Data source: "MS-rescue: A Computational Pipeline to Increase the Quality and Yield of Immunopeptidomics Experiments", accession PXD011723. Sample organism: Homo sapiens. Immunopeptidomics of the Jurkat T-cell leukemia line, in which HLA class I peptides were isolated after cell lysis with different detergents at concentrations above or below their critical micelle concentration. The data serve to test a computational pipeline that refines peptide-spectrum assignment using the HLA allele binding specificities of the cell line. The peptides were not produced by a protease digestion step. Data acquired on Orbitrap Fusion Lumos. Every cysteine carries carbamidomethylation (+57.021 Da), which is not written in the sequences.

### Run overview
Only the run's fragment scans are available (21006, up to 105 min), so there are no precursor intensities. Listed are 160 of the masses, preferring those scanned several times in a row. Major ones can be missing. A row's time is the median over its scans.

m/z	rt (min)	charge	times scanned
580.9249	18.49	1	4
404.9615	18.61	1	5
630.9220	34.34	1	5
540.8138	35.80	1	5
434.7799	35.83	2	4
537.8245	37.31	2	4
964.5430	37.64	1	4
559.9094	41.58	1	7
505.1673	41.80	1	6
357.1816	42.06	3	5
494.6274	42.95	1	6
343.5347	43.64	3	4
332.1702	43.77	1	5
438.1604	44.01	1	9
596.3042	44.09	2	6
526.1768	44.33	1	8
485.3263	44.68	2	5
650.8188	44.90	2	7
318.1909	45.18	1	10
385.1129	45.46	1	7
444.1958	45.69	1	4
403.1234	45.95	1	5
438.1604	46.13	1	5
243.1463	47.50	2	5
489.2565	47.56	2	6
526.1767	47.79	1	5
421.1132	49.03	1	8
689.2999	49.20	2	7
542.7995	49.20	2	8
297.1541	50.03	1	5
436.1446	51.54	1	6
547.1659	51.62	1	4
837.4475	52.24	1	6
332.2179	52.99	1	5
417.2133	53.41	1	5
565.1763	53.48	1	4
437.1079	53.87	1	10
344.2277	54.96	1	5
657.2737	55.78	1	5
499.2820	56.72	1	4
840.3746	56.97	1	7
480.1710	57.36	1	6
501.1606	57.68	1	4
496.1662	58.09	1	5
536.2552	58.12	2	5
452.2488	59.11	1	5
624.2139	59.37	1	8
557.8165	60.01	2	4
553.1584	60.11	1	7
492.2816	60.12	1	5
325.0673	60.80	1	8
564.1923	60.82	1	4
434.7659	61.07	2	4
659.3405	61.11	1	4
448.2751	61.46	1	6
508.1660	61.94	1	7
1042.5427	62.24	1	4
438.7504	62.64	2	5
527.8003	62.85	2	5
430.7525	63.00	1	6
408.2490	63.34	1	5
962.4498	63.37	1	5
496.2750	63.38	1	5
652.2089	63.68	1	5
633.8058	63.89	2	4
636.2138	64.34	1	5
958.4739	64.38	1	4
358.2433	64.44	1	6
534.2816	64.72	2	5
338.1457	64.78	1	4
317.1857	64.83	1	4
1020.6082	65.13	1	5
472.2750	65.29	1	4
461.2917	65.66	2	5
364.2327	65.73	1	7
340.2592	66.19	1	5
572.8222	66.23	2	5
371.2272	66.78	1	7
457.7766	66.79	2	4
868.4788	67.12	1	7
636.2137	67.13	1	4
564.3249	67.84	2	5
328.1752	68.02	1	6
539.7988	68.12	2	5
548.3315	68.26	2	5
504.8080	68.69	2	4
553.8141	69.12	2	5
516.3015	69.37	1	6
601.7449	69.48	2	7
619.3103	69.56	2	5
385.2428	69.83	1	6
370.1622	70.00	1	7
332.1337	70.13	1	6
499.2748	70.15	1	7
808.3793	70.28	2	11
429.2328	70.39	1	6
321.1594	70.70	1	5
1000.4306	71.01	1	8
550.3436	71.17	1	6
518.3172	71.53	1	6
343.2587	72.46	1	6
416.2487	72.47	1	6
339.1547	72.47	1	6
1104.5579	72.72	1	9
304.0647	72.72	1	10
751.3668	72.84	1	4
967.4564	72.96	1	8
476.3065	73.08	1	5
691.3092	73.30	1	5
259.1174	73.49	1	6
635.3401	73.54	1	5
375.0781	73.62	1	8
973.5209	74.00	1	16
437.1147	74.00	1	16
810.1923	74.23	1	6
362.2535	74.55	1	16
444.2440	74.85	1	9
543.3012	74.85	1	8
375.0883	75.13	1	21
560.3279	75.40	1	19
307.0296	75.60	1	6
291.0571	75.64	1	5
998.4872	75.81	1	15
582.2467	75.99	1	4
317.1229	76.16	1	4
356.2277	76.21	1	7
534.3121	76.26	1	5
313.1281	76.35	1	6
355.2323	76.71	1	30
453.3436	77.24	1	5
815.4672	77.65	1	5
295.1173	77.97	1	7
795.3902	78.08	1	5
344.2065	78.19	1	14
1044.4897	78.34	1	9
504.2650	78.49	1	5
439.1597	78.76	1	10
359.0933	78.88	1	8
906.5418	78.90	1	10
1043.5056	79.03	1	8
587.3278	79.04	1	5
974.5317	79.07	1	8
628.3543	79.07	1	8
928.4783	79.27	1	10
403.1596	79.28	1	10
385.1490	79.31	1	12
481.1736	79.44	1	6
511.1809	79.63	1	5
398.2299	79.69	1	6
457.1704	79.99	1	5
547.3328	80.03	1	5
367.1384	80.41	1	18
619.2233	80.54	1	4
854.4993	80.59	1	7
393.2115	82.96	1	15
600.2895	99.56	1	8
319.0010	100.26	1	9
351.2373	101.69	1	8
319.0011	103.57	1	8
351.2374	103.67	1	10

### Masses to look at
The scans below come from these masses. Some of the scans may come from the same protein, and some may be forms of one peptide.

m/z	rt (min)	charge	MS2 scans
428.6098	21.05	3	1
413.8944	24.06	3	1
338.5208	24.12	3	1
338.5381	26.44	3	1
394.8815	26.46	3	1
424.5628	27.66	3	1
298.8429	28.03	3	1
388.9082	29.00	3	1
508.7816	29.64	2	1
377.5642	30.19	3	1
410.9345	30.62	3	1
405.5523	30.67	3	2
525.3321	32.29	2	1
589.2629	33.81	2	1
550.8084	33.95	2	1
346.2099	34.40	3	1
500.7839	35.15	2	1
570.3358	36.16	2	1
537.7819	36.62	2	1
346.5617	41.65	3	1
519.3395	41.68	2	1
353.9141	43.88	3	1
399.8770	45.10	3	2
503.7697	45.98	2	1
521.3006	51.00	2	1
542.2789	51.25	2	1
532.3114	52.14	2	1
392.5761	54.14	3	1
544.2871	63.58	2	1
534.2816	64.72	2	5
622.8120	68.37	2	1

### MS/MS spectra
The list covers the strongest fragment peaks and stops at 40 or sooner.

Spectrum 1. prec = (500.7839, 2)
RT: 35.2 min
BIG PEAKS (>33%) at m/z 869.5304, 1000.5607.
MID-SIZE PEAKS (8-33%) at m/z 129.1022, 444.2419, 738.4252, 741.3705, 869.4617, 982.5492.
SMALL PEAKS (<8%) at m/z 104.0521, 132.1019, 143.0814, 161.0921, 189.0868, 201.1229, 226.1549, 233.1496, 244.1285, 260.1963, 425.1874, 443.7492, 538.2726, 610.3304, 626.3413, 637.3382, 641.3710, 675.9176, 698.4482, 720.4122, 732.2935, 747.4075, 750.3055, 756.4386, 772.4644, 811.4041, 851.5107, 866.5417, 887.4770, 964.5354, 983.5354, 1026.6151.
Leading candidate: MPVRAADKL, very high, 99%
Ion assignments: 104.0521: immonium M, 132.1019: y1, 260.1963: y2, 538.2726: b5-NH3, 610.3304: internal-PVRAAD, 626.3413: b6, 741.3705: b7, 772.4644: y7, 851.5107: y8-H2O, 869.4617: b8, 869.5304: y8, 1000.5607: precursor

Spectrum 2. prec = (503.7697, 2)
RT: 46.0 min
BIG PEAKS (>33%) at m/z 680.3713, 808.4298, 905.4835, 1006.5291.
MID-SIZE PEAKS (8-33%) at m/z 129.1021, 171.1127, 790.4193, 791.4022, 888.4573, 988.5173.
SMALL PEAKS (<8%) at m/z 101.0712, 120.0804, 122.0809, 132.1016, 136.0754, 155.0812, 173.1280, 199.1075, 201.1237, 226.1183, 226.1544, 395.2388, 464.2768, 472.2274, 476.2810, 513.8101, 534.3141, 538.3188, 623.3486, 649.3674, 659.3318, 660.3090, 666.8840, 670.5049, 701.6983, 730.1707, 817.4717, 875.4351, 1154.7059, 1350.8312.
Leading candidate: TPQGFRSTL, very high, 99%
Ion assignments: 101.0712: immonium Q, 120.0804: immonium F, 132.1016: y1, 171.1127: a2, 199.1075: b2, 226.1183: internal-PQ, 476.2810: y4, 623.3486: y5, 680.3713: y6, 790.4193: y7-H2O, 791.4022: y7-NH3, 808.4298: y7, 875.4351: b8, 888.4573: y8-NH3, 905.4835: y8, 1006.5291: precursor

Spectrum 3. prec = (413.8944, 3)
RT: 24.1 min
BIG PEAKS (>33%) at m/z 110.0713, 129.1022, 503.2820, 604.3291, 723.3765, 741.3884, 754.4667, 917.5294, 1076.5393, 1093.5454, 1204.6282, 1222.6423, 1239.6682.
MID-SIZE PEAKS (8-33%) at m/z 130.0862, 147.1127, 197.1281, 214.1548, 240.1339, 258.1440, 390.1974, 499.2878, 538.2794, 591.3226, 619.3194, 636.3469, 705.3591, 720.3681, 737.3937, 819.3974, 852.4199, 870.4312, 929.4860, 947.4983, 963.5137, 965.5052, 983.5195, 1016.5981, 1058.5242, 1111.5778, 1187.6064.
Leading candidate: KQIEHTLNEK, very high, 98%
Ion assignments: 110.0713: immonium H, 129.1022: y1-H2O, 130.0862: y1-NH3, 147.1127: y1, 240.1339: b2-NH3, 258.1440: y2-H2O, 390.1974: y3, 499.2878: b4, 503.2820: y4, 538.2794: b9-H2O++, 604.3291: y5, 619.3194: b5-NH3, 636.3469: b5, 720.3681: b6-NH3, 723.3765: y6-H2O, 737.3937: b6, 741.3884: y6, 852.4199: y7-H2O, 870.4312: y7, 947.4983: b8-NH3, 965.5052: y8-H2O, 983.5195: y8, 1076.5393: b9-NH3, 1111.5778: y9, 1239.6682: precursor

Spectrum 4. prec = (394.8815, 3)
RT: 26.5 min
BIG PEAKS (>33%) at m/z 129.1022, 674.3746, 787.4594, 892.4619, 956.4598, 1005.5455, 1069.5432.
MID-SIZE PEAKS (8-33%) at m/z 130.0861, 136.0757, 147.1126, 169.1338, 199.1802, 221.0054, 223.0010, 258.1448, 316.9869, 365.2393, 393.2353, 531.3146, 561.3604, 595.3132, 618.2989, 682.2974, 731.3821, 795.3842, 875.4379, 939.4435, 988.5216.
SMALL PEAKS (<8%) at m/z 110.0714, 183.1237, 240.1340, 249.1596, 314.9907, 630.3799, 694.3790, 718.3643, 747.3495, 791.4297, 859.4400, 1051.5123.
Leading candidate: IIYRM[Oxidation]TNQK, high, 90%
Ion assignments: 129.1022: y1-H2O, 130.0861: y1-NH3, 136.0757: immonium Y, 147.1126: y1, 199.1802: a2, 258.1448: y2-NH3, 892.4619: y7-CH4SO, 939.4435: y7-NH3, 956.4598: y7, 1005.5455: y8-CH4SO, 1069.5432: y8

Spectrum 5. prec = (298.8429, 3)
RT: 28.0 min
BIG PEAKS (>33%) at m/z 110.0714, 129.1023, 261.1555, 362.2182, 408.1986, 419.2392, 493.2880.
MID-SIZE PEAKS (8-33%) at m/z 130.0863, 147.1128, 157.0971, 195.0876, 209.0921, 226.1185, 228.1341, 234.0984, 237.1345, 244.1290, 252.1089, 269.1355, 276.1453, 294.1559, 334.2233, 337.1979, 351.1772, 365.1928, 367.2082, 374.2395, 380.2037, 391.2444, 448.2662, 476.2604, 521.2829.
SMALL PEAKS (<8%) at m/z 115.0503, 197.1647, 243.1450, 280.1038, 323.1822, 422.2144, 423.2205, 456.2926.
Leading candidate: GVHGGLINK, moderate, 80%; or GVHGGILNK, very low, 20%
Ion assignments, taking the likeliest candidate: 110.0714: immonium H, 115.0503: internal-GG, 129.1023: a2, 130.0863: y1-NH3, 147.1128: y1, 157.0971: b2, 195.0876: internal-HG, 228.1341: internal-IN, 237.1345: internal-VH, 243.1450: y2-H2O, 244.1290: y2-NH3, 252.1089: internal-HGG, 261.1555: y2, 276.1453: b3-H2O, 294.1559: b3, 323.1822: a4, 351.1772: b4, 365.1928: internal-HGGL, 374.2395: y3, 380.2037: a5, 408.1986: b5, 493.2880: a6, 521.2829: b6

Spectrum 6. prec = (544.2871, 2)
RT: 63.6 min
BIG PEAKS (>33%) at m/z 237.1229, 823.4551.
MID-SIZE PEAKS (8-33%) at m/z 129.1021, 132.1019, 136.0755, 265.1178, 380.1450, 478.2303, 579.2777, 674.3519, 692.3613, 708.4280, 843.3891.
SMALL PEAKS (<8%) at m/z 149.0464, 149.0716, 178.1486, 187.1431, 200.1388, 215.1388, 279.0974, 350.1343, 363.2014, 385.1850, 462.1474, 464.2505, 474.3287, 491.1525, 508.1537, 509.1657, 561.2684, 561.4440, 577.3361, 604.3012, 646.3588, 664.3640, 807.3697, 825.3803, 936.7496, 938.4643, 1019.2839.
Leading candidate: TYDYAKTIL, very high, 99%
Ion assignments: 132.1019: y1, 136.0755: immonium Y, 187.1431: internal-TI-CO, 200.1388: internal-AK, 215.1388: internal-TI, 237.1229: a2, 265.1178: b2, 279.0974: internal-YD, 350.1343: internal-DYA, 363.2014: internal-YAK, 380.1450: b3, 464.2505: internal-YAKT, 474.3287: y4, 478.2303: internal-DYAK, 708.4280: y6, 823.4551: y7, 825.3803: b7-H2O, 843.3891: b7, 938.4643: b8-H2O

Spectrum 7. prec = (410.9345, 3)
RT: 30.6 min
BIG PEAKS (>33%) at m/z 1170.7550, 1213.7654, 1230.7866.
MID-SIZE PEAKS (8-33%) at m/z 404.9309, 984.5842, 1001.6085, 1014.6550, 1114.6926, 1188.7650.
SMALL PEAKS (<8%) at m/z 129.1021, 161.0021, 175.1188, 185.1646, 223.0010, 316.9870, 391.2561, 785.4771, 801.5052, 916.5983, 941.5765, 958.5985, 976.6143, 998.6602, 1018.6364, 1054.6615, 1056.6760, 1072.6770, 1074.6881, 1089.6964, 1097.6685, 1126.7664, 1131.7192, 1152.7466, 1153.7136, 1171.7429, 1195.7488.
Leading candidate: VIYRIRVRR, very high, 99%
Ion assignments: 175.1188: y1, 185.1646: a2, 404.9309: precursor-H2O+++, 801.5052: b6, 1001.6085: y7-NH3, 1018.6364: y7, 1056.6760: b8, 1114.6926: y8-NH3, 1131.7192: y8, 1230.7866: precursor

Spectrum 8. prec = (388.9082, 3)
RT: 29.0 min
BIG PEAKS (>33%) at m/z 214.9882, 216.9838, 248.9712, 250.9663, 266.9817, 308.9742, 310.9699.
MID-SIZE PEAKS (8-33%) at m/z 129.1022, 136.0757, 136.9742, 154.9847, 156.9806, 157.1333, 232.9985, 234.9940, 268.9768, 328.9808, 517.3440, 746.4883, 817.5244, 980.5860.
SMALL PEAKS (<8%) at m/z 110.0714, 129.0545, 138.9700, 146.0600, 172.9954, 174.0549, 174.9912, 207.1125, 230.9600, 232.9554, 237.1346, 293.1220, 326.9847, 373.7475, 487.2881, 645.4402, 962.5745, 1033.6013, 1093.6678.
Leading candidate: ALYATKTLRK, very high, 99%
Ion assignments: 129.1022: y1-H2O, 136.0757: immonium Y, 157.1333: a2, 373.7475: y6++, 517.3440: y4, 645.4402: y5, 746.4883: y6, 817.5244: y7, 962.5745: y8-H2O, 980.5860: y8, 1093.6678: y9

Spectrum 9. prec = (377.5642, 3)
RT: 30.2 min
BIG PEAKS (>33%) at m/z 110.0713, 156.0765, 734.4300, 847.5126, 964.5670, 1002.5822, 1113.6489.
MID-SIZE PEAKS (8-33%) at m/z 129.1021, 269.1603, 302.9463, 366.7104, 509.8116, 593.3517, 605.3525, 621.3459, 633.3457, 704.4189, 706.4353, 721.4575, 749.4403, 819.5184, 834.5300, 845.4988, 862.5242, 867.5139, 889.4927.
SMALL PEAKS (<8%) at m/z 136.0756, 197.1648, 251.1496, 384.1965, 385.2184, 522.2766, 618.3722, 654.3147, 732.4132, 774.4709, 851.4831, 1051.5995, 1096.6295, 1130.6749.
Leading candidate: KLDRHVLIH, very high, 99%
Ion assignments: 110.0713: immonium H, 156.0765: y1, 251.1496: y2-H2O, 269.1603: y2, 366.7104: b6-NH3++, 385.2184: internal-LDR, 522.2766: internal-LDRH, 618.3722: y5, 633.3457: b5-NH3, 732.4132: b6-NH3, 749.4403: b6, 774.4709: y6, 834.5300: a7, 845.4988: b7-NH3, 862.5242: b7, 889.4927: y7, 1002.5822: y8, 1130.6749: precursor

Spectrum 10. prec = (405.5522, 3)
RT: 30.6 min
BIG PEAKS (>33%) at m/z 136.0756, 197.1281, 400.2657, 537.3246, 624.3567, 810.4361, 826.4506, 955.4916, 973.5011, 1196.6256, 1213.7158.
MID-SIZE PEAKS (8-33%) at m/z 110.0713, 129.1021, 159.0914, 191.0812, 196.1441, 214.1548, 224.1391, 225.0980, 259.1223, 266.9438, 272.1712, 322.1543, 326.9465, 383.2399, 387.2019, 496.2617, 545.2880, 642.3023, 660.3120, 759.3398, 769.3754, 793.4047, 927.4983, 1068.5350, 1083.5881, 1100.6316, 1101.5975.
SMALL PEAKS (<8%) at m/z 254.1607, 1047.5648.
Leading candidate: QLYWSHPRK, very high, 99%
Ion assignments: 110.0713: immonium H, 129.1021: y1-H2O, 136.0756: immonium Y, 159.0914: immonium W, 214.1548: a2, 224.1391: b2-H2O, 225.0980: internal-SH, 254.1607: internal-PR, 383.2399: y3-NH3, 387.2019: b3-H2O, 400.2657: y3, 537.3246: y4, 624.3567: y5, 660.3120: b5-H2O, 793.4047: y6-NH3, 810.4361: y6, 955.4916: y7-H2O, 973.5011: y7, 1068.5350: b8

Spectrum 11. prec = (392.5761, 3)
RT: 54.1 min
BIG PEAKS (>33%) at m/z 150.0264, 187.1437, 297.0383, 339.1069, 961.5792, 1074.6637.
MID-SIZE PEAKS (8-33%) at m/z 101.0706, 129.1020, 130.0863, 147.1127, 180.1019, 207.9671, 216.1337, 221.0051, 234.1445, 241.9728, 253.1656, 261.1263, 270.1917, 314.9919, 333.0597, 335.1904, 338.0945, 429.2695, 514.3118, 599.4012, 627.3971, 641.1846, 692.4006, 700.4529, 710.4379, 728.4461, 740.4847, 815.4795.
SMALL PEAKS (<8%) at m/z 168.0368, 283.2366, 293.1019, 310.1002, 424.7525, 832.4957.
Leading candidate: TLLRPFITSK, very high, 99%
Ion assignments: 129.1020: y1-H2O, 130.0863: y1-NH3, 147.1127: y1, 187.1437: a2, 216.1337: y2-H2O, 234.1445: y2, 270.1917: internal-LR, 335.1904: y3, 424.7525: y7++, 514.3118: internal-LRPF, 692.4006: y6, 700.4529: a6, 710.4379: b6-H2O, 728.4461: b6, 961.5792: y8, 1074.6637: y9

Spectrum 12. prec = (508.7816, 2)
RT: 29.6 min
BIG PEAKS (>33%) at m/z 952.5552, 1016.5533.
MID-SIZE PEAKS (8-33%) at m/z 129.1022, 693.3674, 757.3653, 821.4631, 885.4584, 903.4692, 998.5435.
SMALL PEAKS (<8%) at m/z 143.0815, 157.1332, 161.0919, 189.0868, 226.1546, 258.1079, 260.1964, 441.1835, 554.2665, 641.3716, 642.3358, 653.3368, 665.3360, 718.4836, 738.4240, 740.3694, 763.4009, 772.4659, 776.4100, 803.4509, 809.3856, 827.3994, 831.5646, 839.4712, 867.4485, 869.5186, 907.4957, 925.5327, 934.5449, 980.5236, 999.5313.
Compared with scan 1, the neutral mass is about 16.00 Da heavier. Shared peaks include scan 1's y2, y7 and y8. Shifted by that mass: scan 1's b6 to 642.3358, b7 to 757.3653, b8 to 885.4584.
Leading candidate: M[Oxidation]PVRAADKL, very high, 99%
Ion assignments: 260.1964: y2, 642.3358: b6, 693.3674: b7-CH4SO, 757.3653: b7, 772.4659: y7, 821.4631: b8-CH4SO, 867.4485: b8-H2O, 869.5186: y8, 885.4584: b8, 1016.5533: precursor

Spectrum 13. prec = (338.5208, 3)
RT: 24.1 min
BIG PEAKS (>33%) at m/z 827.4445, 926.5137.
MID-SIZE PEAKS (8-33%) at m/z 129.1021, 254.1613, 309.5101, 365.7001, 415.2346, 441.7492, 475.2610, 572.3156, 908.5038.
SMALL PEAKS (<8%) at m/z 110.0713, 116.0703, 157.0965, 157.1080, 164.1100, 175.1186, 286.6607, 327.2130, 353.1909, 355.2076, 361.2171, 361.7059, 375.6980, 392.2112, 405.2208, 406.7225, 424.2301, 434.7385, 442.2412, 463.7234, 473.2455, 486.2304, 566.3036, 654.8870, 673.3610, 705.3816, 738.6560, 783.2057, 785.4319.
Leading candidate: SPRTPNRSV, very high, 99%
Ion assignments: 157.0965: a2, 254.1613: internal-PR, 286.6607: y5++, 309.5101: y8+++, 355.2076: internal-PRT, 361.2171: y3, 405.2208: b7++, 406.7225: y7-NH3++, 415.2346: y7++, 424.2301: b4-H2O, 442.2412: b4, 475.2610: y4, 566.3036: internal-PRTPN, 572.3156: y5, 673.3610: y6, 908.5038: y8-H2O, 926.5137: y8

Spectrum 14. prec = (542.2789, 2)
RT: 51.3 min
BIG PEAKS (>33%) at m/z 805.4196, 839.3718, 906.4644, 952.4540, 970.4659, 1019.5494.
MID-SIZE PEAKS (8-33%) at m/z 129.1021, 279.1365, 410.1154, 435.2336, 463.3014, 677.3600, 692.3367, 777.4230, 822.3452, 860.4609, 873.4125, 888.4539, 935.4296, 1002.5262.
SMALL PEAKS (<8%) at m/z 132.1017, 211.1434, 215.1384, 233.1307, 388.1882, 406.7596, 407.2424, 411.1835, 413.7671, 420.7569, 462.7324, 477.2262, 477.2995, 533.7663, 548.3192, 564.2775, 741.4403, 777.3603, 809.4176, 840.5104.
Leading candidate: IPSHLEQM[Oxidation]L, very high, 99%
Ion assignments: 132.1017: y1, 211.1434: b2, 215.1384: y2-CH4SO, 279.1365: y2, 407.2424: a4, 435.2336: b4, 477.2262: y8-NH3++, 533.7663: precursor-NH3++, 548.3192: b5, 564.2775: internal-PSHLE, 677.3600: b6, 692.3367: internal-PSHLEQ, 777.4230: a7, 805.4196: b7, 809.4176: y7-CH4SO, 873.4125: y7, 888.4539: b8-CH4SO, 906.4644: y8-CH4SO, 935.4296: b8-NH3, 952.4540: b8, 970.4659: y8

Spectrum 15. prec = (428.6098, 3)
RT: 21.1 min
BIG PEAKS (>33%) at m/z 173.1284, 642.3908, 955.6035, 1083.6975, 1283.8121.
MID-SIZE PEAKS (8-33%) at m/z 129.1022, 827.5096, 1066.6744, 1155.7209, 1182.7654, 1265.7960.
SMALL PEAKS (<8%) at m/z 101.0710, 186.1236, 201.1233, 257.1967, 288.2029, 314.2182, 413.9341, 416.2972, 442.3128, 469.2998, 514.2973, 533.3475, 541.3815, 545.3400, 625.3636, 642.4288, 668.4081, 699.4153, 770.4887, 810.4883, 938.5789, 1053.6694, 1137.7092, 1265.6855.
Leading candidate: TVKKGKPELRK, very high, 99%
Ion assignments: 129.1022: y1-H2O, 173.1284: a2, 186.1236: internal-KG, 201.1233: b2, 257.1967: internal-KK, 314.2182: internal-KKG, 416.2972: y3, 442.3128: internal-KKGK, 469.2998: y8-H2O++, 533.3475: y9-H2O++, 545.3400: y4, 625.3636: y5-NH3, 642.3908: y5, 642.4288: b6, 770.4887: y6, 810.4883: y7-NH3, 827.5096: y7, 938.5789: y8-NH3, 955.6035: y8, 1066.6744: y9-NH3, 1083.6975: y9, 1137.7092: b10, 1182.7654: y10, 1283.8121: precursor

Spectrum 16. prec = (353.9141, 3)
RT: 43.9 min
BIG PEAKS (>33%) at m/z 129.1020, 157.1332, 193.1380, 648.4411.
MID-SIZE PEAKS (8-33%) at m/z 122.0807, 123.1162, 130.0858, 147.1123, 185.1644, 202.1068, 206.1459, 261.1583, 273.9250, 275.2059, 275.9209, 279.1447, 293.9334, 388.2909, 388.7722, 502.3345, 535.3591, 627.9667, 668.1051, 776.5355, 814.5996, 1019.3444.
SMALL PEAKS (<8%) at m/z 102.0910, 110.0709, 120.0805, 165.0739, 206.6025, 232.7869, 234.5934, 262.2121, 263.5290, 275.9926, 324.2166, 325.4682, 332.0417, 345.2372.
Leading candidate: AIVKLFLKK, very high, 99%
Ion assignments: 120.0805: immonium F, 129.1020: y1-H2O, 130.0858: y1-NH3, 147.1123: y1, 157.1332: a2, 275.2059: y2, 388.2909: y3, 388.7722: y6++, 502.3345: internal-KLFL, 535.3591: y4, 648.4411: y5, 776.5355: y6

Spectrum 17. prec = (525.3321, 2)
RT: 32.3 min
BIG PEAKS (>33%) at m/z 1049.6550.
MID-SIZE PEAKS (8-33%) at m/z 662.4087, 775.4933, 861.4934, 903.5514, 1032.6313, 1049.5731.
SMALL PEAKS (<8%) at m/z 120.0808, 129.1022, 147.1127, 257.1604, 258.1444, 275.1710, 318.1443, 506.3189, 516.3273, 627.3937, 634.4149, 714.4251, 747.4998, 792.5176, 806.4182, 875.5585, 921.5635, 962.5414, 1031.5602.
Leading candidate: RLHVGVLQK, very high, 99%
Ion assignments: 129.1022: y1-H2O, 147.1127: y1, 257.1604: y2-H2O, 258.1444: y2-NH3, 275.1710: y2, 506.3189: b4, 516.3273: precursor-H2O++, 634.4149: a6, 662.4087: b6, 747.4998: a7, 775.4933: b7, 875.5585: a8, 903.5514: b8, 1049.6550: precursor
Probably mixed in: STFSGGRIPK [z=2] - 627.3937: y6, 714.4251: y7, 806.4182: b8, 861.4934: y8, 962.5414: y9

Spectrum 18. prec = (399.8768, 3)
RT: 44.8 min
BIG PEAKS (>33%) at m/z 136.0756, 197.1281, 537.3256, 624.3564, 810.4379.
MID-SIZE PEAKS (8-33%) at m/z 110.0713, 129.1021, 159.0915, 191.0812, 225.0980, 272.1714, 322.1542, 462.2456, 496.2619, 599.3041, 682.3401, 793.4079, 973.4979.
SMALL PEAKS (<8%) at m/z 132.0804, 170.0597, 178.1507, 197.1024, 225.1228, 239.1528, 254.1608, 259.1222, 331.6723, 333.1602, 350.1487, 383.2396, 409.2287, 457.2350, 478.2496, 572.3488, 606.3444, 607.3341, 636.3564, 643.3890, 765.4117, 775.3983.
Against scan 10, the neutral mass is about 17.03 Da lighter. Recurring here: that scan's y4, y5, y6 and y7.
Leading candidate: [Gln->pyro-Glu]-QLYWSHPRK, very high, 99%
Ion assignments: 110.0713: immonium H, 129.1021: y1-H2O, 136.0756: immonium Y, 159.0915: immonium W, 197.1024: internal-SH-CO, 197.1281: a2, 225.0980: internal-SH, 225.1228: b2, 254.1608: internal-PR, 322.1542: internal-YW-CO, 350.1487: internal-YW, 383.2396: y3-NH3, 478.2496: y7-H2O++, 537.3256: y4, 606.3444: y5-H2O, 607.3341: y5-NH3, 624.3564: y5, 793.4079: y6-NH3, 810.4379: y6, 973.4979: y7

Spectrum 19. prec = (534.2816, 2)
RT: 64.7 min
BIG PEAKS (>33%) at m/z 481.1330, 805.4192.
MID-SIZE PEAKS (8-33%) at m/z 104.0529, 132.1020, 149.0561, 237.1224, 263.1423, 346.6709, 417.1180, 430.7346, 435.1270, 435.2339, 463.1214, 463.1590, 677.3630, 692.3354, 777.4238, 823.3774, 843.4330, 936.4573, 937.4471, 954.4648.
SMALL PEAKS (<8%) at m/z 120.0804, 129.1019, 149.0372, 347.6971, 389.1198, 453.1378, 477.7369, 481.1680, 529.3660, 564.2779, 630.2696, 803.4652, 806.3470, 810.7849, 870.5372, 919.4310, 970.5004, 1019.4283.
Relative to scan 14, the neutral mass is about 15.99 Da lighter. Shared peaks include scan 14's b4, b6, b7 and y1. Moved by the same mass: that scan's b8 to 936.4573, y2 to 263.1423, y8 to 954.4648.
Leading candidate: IPSHLEQML, very high, 98%
Ion assignments: 104.0529: immonium M, 132.1020: y1, 263.1423: y2, 435.2339: b4, 477.7369: y8++, 564.2779: internal-PSHLE, 677.3630: b6, 692.3354: internal-PSHLEQ, 777.4238: a7, 805.4192: b7, 919.4310: b8-NH3, 936.4573: b8, 937.4471: y8-NH3, 954.4648: y8

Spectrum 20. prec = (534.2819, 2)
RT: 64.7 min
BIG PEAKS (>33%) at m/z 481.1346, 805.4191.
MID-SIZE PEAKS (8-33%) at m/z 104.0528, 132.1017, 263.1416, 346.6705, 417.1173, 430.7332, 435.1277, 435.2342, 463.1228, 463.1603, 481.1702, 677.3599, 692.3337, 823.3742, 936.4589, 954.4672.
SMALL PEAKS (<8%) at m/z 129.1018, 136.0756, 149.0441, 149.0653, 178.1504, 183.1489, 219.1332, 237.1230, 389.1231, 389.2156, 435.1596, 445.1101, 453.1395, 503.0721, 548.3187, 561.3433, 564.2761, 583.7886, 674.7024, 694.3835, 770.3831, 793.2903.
The same precursor as scan 19 and at about the same time. Recurring here: scan 19's b4, b6, b7, b8, y1, y2 and y8.
Leading candidate: IPSHLEQML, very high, 99%
Ion assignments: 104.0528: immonium M, 132.1017: y1, 183.1489: a2, 263.1416: y2, 435.2342: b4, 548.3187: b5, 564.2761: internal-PSHLE, 677.3599: b6, 692.3337: internal-PSHLEQ, 770.3831: y6, 805.4191: b7, 936.4589: b8, 954.4672: y8

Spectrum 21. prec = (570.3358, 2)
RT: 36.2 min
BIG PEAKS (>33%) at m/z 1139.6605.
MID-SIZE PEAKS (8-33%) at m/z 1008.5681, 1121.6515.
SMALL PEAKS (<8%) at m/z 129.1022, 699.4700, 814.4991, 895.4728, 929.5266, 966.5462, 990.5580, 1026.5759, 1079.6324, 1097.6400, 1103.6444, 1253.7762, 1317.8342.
Leading candidate: LPDDVRRRL, very high, 99%
Ion assignments: 699.4700: y5, 814.4991: y6, 929.5266: y7, 990.5580: b8-H2O, 1008.5681: b8, 1026.5759: y8, 1139.6605: precursor

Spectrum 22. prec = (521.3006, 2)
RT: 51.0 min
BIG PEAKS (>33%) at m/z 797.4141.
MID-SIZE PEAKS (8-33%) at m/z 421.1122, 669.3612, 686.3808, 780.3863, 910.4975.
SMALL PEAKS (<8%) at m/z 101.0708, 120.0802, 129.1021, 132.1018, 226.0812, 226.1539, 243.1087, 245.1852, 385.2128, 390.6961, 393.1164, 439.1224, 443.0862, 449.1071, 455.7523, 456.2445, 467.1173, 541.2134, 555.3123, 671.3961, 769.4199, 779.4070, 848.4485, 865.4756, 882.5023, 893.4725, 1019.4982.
Leading candidate: KPTEVNQIL, very high, 99%
Ion assignments: 101.0708: immonium Q, 132.1018: y1, 226.1539: b2, 243.1087: internal-NQ, 245.1852: y2, 390.6961: b7-NH3++, 455.7523: b8++, 456.2445: b4, 555.3123: b5, 669.3612: b6, 769.4199: a7, 779.4070: b7-H2O, 780.3863: b7-NH3, 797.4141: b7, 882.5023: a8, 893.4725: b8-NH3, 910.4975: b8

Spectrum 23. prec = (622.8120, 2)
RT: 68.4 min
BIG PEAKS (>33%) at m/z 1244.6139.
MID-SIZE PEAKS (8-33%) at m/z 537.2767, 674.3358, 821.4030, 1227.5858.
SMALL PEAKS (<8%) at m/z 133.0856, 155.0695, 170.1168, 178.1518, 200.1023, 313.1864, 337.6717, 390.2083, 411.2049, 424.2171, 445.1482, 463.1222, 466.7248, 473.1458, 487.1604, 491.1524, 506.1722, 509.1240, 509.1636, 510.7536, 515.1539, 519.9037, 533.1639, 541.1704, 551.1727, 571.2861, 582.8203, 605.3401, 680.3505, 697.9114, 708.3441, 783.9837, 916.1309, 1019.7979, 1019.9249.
Leading candidate: [Gln->pyro-Glu]-QLAQFHFTNR, very high, 99%
Ion assignments: 313.1864: internal-LAQ, 337.6717: y5++, 390.2083: y3, 411.2049: y6++, 424.2171: b4, 466.7248: y7-NH3++, 510.7536: y8++, 537.2767: y4, 571.2861: b5, 674.3358: y5, 680.3505: a6, 708.3441: b6, 821.4030: y6, 1244.6139: precursor

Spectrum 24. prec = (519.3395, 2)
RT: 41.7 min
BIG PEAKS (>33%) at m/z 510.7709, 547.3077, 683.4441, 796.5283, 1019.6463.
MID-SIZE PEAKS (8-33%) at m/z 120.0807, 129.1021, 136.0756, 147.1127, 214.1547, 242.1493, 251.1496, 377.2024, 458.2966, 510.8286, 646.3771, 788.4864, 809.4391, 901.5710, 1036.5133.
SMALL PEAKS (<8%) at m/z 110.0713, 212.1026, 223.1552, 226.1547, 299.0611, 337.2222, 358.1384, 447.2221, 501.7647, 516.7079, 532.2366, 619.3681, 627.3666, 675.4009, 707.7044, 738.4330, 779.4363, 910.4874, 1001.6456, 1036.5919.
Leading candidate: QILPKPLTK, very high, 99%
Ion assignments: 129.1021: y1-H2O, 147.1127: y1, 214.1547: a2, 242.1493: b2, 337.2222: b3-H2O, 458.2966: y4, 510.8286: precursor-NH3++, 683.4441: y6, 796.5283: y7
Probably mixed in: QTYVGITEK [z=2] - 377.2024: y3, 547.3077: y5, 646.3771: y6, 809.4391: y7, 910.4874: y8

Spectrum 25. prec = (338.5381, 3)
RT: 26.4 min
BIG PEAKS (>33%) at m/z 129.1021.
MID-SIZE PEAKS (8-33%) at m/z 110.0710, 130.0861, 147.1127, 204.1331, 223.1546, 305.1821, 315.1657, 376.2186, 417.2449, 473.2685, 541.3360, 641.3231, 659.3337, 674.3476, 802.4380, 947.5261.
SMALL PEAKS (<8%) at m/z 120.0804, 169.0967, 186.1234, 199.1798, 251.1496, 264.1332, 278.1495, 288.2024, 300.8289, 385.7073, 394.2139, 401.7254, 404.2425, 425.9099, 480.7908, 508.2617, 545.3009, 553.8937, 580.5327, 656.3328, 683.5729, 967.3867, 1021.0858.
Leading candidate: ILKGEPATGK, very high, 99%
Ion assignments: 129.1021: y1-H2O, 130.0861: y1-NH3, 147.1127: y1, 186.1234: y2-H2O, 199.1798: a2, 204.1331: y2, 305.1821: y3, 315.1657: internal-KGE, 376.2186: y4, 385.7073: y8-NH3++, 394.2139: y8++, 473.2685: y5, 541.3360: b5, 641.3231: y7-H2O, 659.3337: y7

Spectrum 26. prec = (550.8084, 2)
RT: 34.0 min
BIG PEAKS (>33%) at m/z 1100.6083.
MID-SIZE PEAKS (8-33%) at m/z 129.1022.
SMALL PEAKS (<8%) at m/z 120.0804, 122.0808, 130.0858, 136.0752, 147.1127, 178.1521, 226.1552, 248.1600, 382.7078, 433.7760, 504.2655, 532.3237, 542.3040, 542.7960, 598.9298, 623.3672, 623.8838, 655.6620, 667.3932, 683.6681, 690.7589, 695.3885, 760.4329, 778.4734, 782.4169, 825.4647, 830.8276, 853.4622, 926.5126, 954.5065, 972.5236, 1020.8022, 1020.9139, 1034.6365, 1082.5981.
Leading candidate: RVLYYSATK, very high, 99%
Ion assignments: 129.1022: y1-H2O, 130.0858: y1-NH3, 136.0752: immonium Y, 147.1127: y1, 248.1600: y2, 382.7078: b6-H2O++, 532.3237: b4, 667.3932: a5, 695.3885: b5, 782.4169: b6, 825.4647: a7, 853.4622: b7, 926.5126: a8, 954.5065: b8, 1100.6083: precursor

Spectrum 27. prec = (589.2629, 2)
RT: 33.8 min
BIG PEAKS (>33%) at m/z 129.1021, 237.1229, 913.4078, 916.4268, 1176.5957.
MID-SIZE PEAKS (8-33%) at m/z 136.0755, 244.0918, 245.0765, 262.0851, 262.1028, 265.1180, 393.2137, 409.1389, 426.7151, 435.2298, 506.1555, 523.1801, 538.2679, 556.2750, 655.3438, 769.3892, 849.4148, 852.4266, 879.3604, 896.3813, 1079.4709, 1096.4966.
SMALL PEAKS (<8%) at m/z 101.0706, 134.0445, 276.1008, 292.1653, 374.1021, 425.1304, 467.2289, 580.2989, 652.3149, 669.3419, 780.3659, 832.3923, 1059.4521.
Leading candidate: TYKYVNM[Oxidation]QD, very high, 99%
Ion assignments: 101.0706: immonium Q, 134.0445: y1, 136.0755: immonium Y, 237.1229: a2, 244.0918: y2-H2O, 245.0765: y2-NH3, 262.0851: internal-NM[Oxidation], 262.1028: y2, 265.1180: b2, 276.1008: internal-M[Oxidation]Q, 292.1653: internal-YK, 393.2137: b3, 409.1389: y3, 506.1555: y4-NH3, 523.1801: y4, 538.2679: b4-H2O, 556.2750: b4, 655.3438: b5, 769.3892: b6, 849.4148: y7-CH4SO, 852.4266: b7-CH4SO, 896.3813: y7-NH3, 913.4078: y7, 916.4268: b7, 1059.4521: y8-NH3

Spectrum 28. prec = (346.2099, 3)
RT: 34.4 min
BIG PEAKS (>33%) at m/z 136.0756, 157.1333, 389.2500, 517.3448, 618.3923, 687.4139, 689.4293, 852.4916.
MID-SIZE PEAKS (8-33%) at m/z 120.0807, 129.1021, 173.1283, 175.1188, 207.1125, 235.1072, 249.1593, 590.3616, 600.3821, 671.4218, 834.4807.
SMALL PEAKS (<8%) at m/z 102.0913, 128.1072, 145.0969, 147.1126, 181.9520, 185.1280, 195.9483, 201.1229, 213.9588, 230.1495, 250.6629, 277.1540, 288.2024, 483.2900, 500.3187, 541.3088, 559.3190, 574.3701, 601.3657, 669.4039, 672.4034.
Against scan 8, this peptide measures about 128.09 Da lighter. Shifted by that mass: scan 8's y4 to 389.2500 (y3 here), y5 to 517.3448 (y4 here), y6 to 618.3923 (y5 here), y7 to 689.4293 (y6 here), y8 to 852.4916 (y7 here).
Leading candidate: ALYATKTLR, very high, 99%
Ion assignments: 136.0756: immonium Y, 157.1333: a2, 175.1188: y1, 185.1280: b2, 207.1125: internal-YA-CO, 230.1495: internal-TK, 235.1072: internal-YA, 249.1593: internal-LY-CO, 250.6629: y4-NH3++, 277.1540: internal-LY, 288.2024: y2, 389.2500: y3, 483.2900: y8++, 500.3187: y4-NH3, 517.3448: y4, 600.3821: y5-H2O, 601.3657: y5-NH3, 618.3923: y5, 671.4218: y6-H2O, 672.4034: y6-NH3, 689.4293: y6, 834.4807: y7-H2O, 852.4916: y7

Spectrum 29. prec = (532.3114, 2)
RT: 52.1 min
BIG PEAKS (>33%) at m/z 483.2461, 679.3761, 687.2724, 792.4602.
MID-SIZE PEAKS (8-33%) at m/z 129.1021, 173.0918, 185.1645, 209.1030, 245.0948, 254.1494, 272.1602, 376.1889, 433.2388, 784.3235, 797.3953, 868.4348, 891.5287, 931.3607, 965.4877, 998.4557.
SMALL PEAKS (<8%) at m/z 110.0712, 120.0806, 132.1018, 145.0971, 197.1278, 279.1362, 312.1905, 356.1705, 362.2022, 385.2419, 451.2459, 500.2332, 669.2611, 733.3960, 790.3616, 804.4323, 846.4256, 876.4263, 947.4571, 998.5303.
Leading candidate: ATVIFVASQK, very high, 99%
Ion assignments: 120.0806: immonium F, 129.1021: y1-H2O, 145.0971: a2, 173.0918: b2, 254.1494: b3-H2O, 272.1602: b3, 362.2022: y3, 385.2419: b4, 433.2388: y4, 679.3761: y6, 792.4602: y7, 891.5287: y8
Probably mixed in: HAFSEDPM[Oxidation]L [z=2] - 132.1018: y1, 209.1030: b2, 279.1362: y2, 356.1705: b3, 376.1889: y3, 687.2724: b6, 784.3235: b7, 931.3607: b8

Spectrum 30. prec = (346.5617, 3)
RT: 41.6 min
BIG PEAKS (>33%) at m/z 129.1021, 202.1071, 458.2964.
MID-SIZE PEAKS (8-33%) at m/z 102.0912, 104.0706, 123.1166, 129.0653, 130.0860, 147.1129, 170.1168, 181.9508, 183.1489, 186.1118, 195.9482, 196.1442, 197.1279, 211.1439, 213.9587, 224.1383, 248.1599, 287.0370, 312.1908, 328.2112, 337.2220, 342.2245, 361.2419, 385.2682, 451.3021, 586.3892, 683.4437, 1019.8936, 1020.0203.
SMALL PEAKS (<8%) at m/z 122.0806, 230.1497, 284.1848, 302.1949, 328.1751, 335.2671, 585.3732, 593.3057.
Same neutral mass as scan 24, in a different charge state and at about the same time. The peaks in common include that scan's y1, y4 and y6.
Leading candidate: QILPKPLTK, very high, 99%
Ion assignments: 129.1021: y1-H2O, 130.0860: y1-NH3, 147.1129: y1, 224.1383: b2-H2O, 230.1497: y2-H2O, 248.1599: y2, 312.1908: internal-PLT, 337.2220: b3-H2O, 342.2245: y6++, 361.2419: y3, 458.2964: y4, 586.3892: y5, 683.4437: y6

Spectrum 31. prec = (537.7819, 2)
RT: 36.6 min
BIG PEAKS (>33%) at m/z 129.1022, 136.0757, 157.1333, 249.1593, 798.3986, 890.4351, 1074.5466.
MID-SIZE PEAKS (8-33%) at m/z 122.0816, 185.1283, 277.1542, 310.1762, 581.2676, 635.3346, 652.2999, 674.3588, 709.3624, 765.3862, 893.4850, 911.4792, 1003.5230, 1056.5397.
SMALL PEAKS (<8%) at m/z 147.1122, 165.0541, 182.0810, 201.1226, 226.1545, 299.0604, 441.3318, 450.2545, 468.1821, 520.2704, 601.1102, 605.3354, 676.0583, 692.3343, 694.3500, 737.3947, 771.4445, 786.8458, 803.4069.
Leading candidate: ALSEHNLKY, very high, 99%
Ion assignments: 136.0757: immonium Y, 157.1333: a2, 182.0810: y1, 185.1283: b2, 310.1762: y2, 468.1821: internal-SEHN, 520.2704: y4-NH3, 652.2999: b6, 674.3588: y5, 737.3947: a7, 765.3862: b7, 803.4069: y6, 890.4351: y7, 893.4850: b8, 1003.5230: y8

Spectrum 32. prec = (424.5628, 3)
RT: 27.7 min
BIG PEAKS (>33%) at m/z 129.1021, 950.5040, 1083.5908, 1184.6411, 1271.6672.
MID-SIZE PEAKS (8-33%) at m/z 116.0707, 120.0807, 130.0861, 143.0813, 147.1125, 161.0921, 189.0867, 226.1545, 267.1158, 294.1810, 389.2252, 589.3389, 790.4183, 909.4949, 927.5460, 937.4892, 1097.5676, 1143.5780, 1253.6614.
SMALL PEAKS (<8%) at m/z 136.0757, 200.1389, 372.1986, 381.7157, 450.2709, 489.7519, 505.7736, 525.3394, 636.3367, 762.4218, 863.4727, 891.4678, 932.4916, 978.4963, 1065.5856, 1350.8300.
Leading candidate: STYRKGEGVFK, very high, 99%
Ion assignments: 120.0807: immonium F, 129.1021: y1-H2O, 130.0861: y1-NH3, 136.0757: immonium Y, 147.1125: y1, 161.0921: a2, 189.0867: b2, 294.1810: y2, 450.2709: y4, 489.7519: b9++, 636.3367: precursor++, 950.5040: a9, 978.4963: b9, 1065.5856: y9-H2O, 1083.5908: y9, 1184.6411: y10, 1271.6672: precursor

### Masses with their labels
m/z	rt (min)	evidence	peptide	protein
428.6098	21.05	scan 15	TVKKGKPELRK	RPL23
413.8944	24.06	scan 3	KQIEHTLNEK	PRKACA (or a close relative)
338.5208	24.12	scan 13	SPRTPNRSV	DYNC1LI1
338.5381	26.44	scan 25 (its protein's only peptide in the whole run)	ILKGEPATGK	NSF (rests on one peptide)
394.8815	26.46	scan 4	IIYRM[Oxidation]TNQK	ATP6AP2
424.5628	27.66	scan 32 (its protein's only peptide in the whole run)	STYRKGEGVFK	BBS7 (rests on one peptide)
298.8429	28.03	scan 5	GVHGGLINK (I or L uncertain)	PFN1 (or a close relative)
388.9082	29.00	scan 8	ALYATKTLRK	LATS1
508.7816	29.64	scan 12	M[Oxidation]PVRAADKL	SNW1
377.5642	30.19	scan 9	KLDRHVLIH	ZNF770
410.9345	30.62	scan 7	VIYRIRVRR	RPL15
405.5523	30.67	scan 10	QLYWSHPRK	RPS29
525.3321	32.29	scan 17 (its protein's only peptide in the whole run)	RLHVGVLQK	RAD54L (rests on one peptide)
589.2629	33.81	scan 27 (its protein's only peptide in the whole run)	TYKYVNM[Oxidation]QD	NDUFS8 (rests on one peptide)
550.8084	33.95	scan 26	RVLYYSATK	DNMT1
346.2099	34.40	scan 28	ALYATKTLR	LATS1
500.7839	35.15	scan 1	MPVRAADKL	SNW1
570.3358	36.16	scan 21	LPDDVRRRL	DNMT1
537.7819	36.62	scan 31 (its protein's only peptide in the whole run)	ALSEHNLKY	ZHX1 (rests on one peptide)
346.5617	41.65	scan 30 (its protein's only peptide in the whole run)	QILPKPLTK	ASXL2 (rests on one peptide)
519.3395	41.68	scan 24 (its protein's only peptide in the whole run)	QILPKPLTK	ASXL2 (rests on one peptide)
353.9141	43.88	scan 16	AIVKLFLKK	AP2B1 (or a close relative)
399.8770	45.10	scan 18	[Gln->pyro-Glu]-QLYWSHPRK	RPS29
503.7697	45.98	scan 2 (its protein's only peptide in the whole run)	TPQGFRSTL	ASCC1 (rests on one peptide)
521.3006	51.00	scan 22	KPTEVNQIL	EPHX2
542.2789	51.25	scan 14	IPSHLEQM[Oxidation]L	FHIP2A
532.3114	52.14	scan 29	ATVIFVASQK	INTS7
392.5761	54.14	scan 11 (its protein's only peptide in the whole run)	TLLRPFITSK	ABHD3 (rests on one peptide)
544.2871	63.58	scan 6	TYDYAKTIL	ACLY
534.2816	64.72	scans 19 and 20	IPSHLEQML	FHIP2A
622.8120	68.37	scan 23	[Gln->pyro-Glu]-QLAQFHFTNR	PTOV1

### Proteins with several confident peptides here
- Scans 8 and 28: 2 peptides of Serine/threonine-protein kinase LATS1 (LATS1, O95835). These scans cover residues 729-738 of its 1130 residues.
- Scans 21 and 26: 2 peptides of DNA (cytosine-5)-methyltransferase 1 (DNMT1, P26358). These scans cover residues 20-28 and 920-928 of its 1616 residues.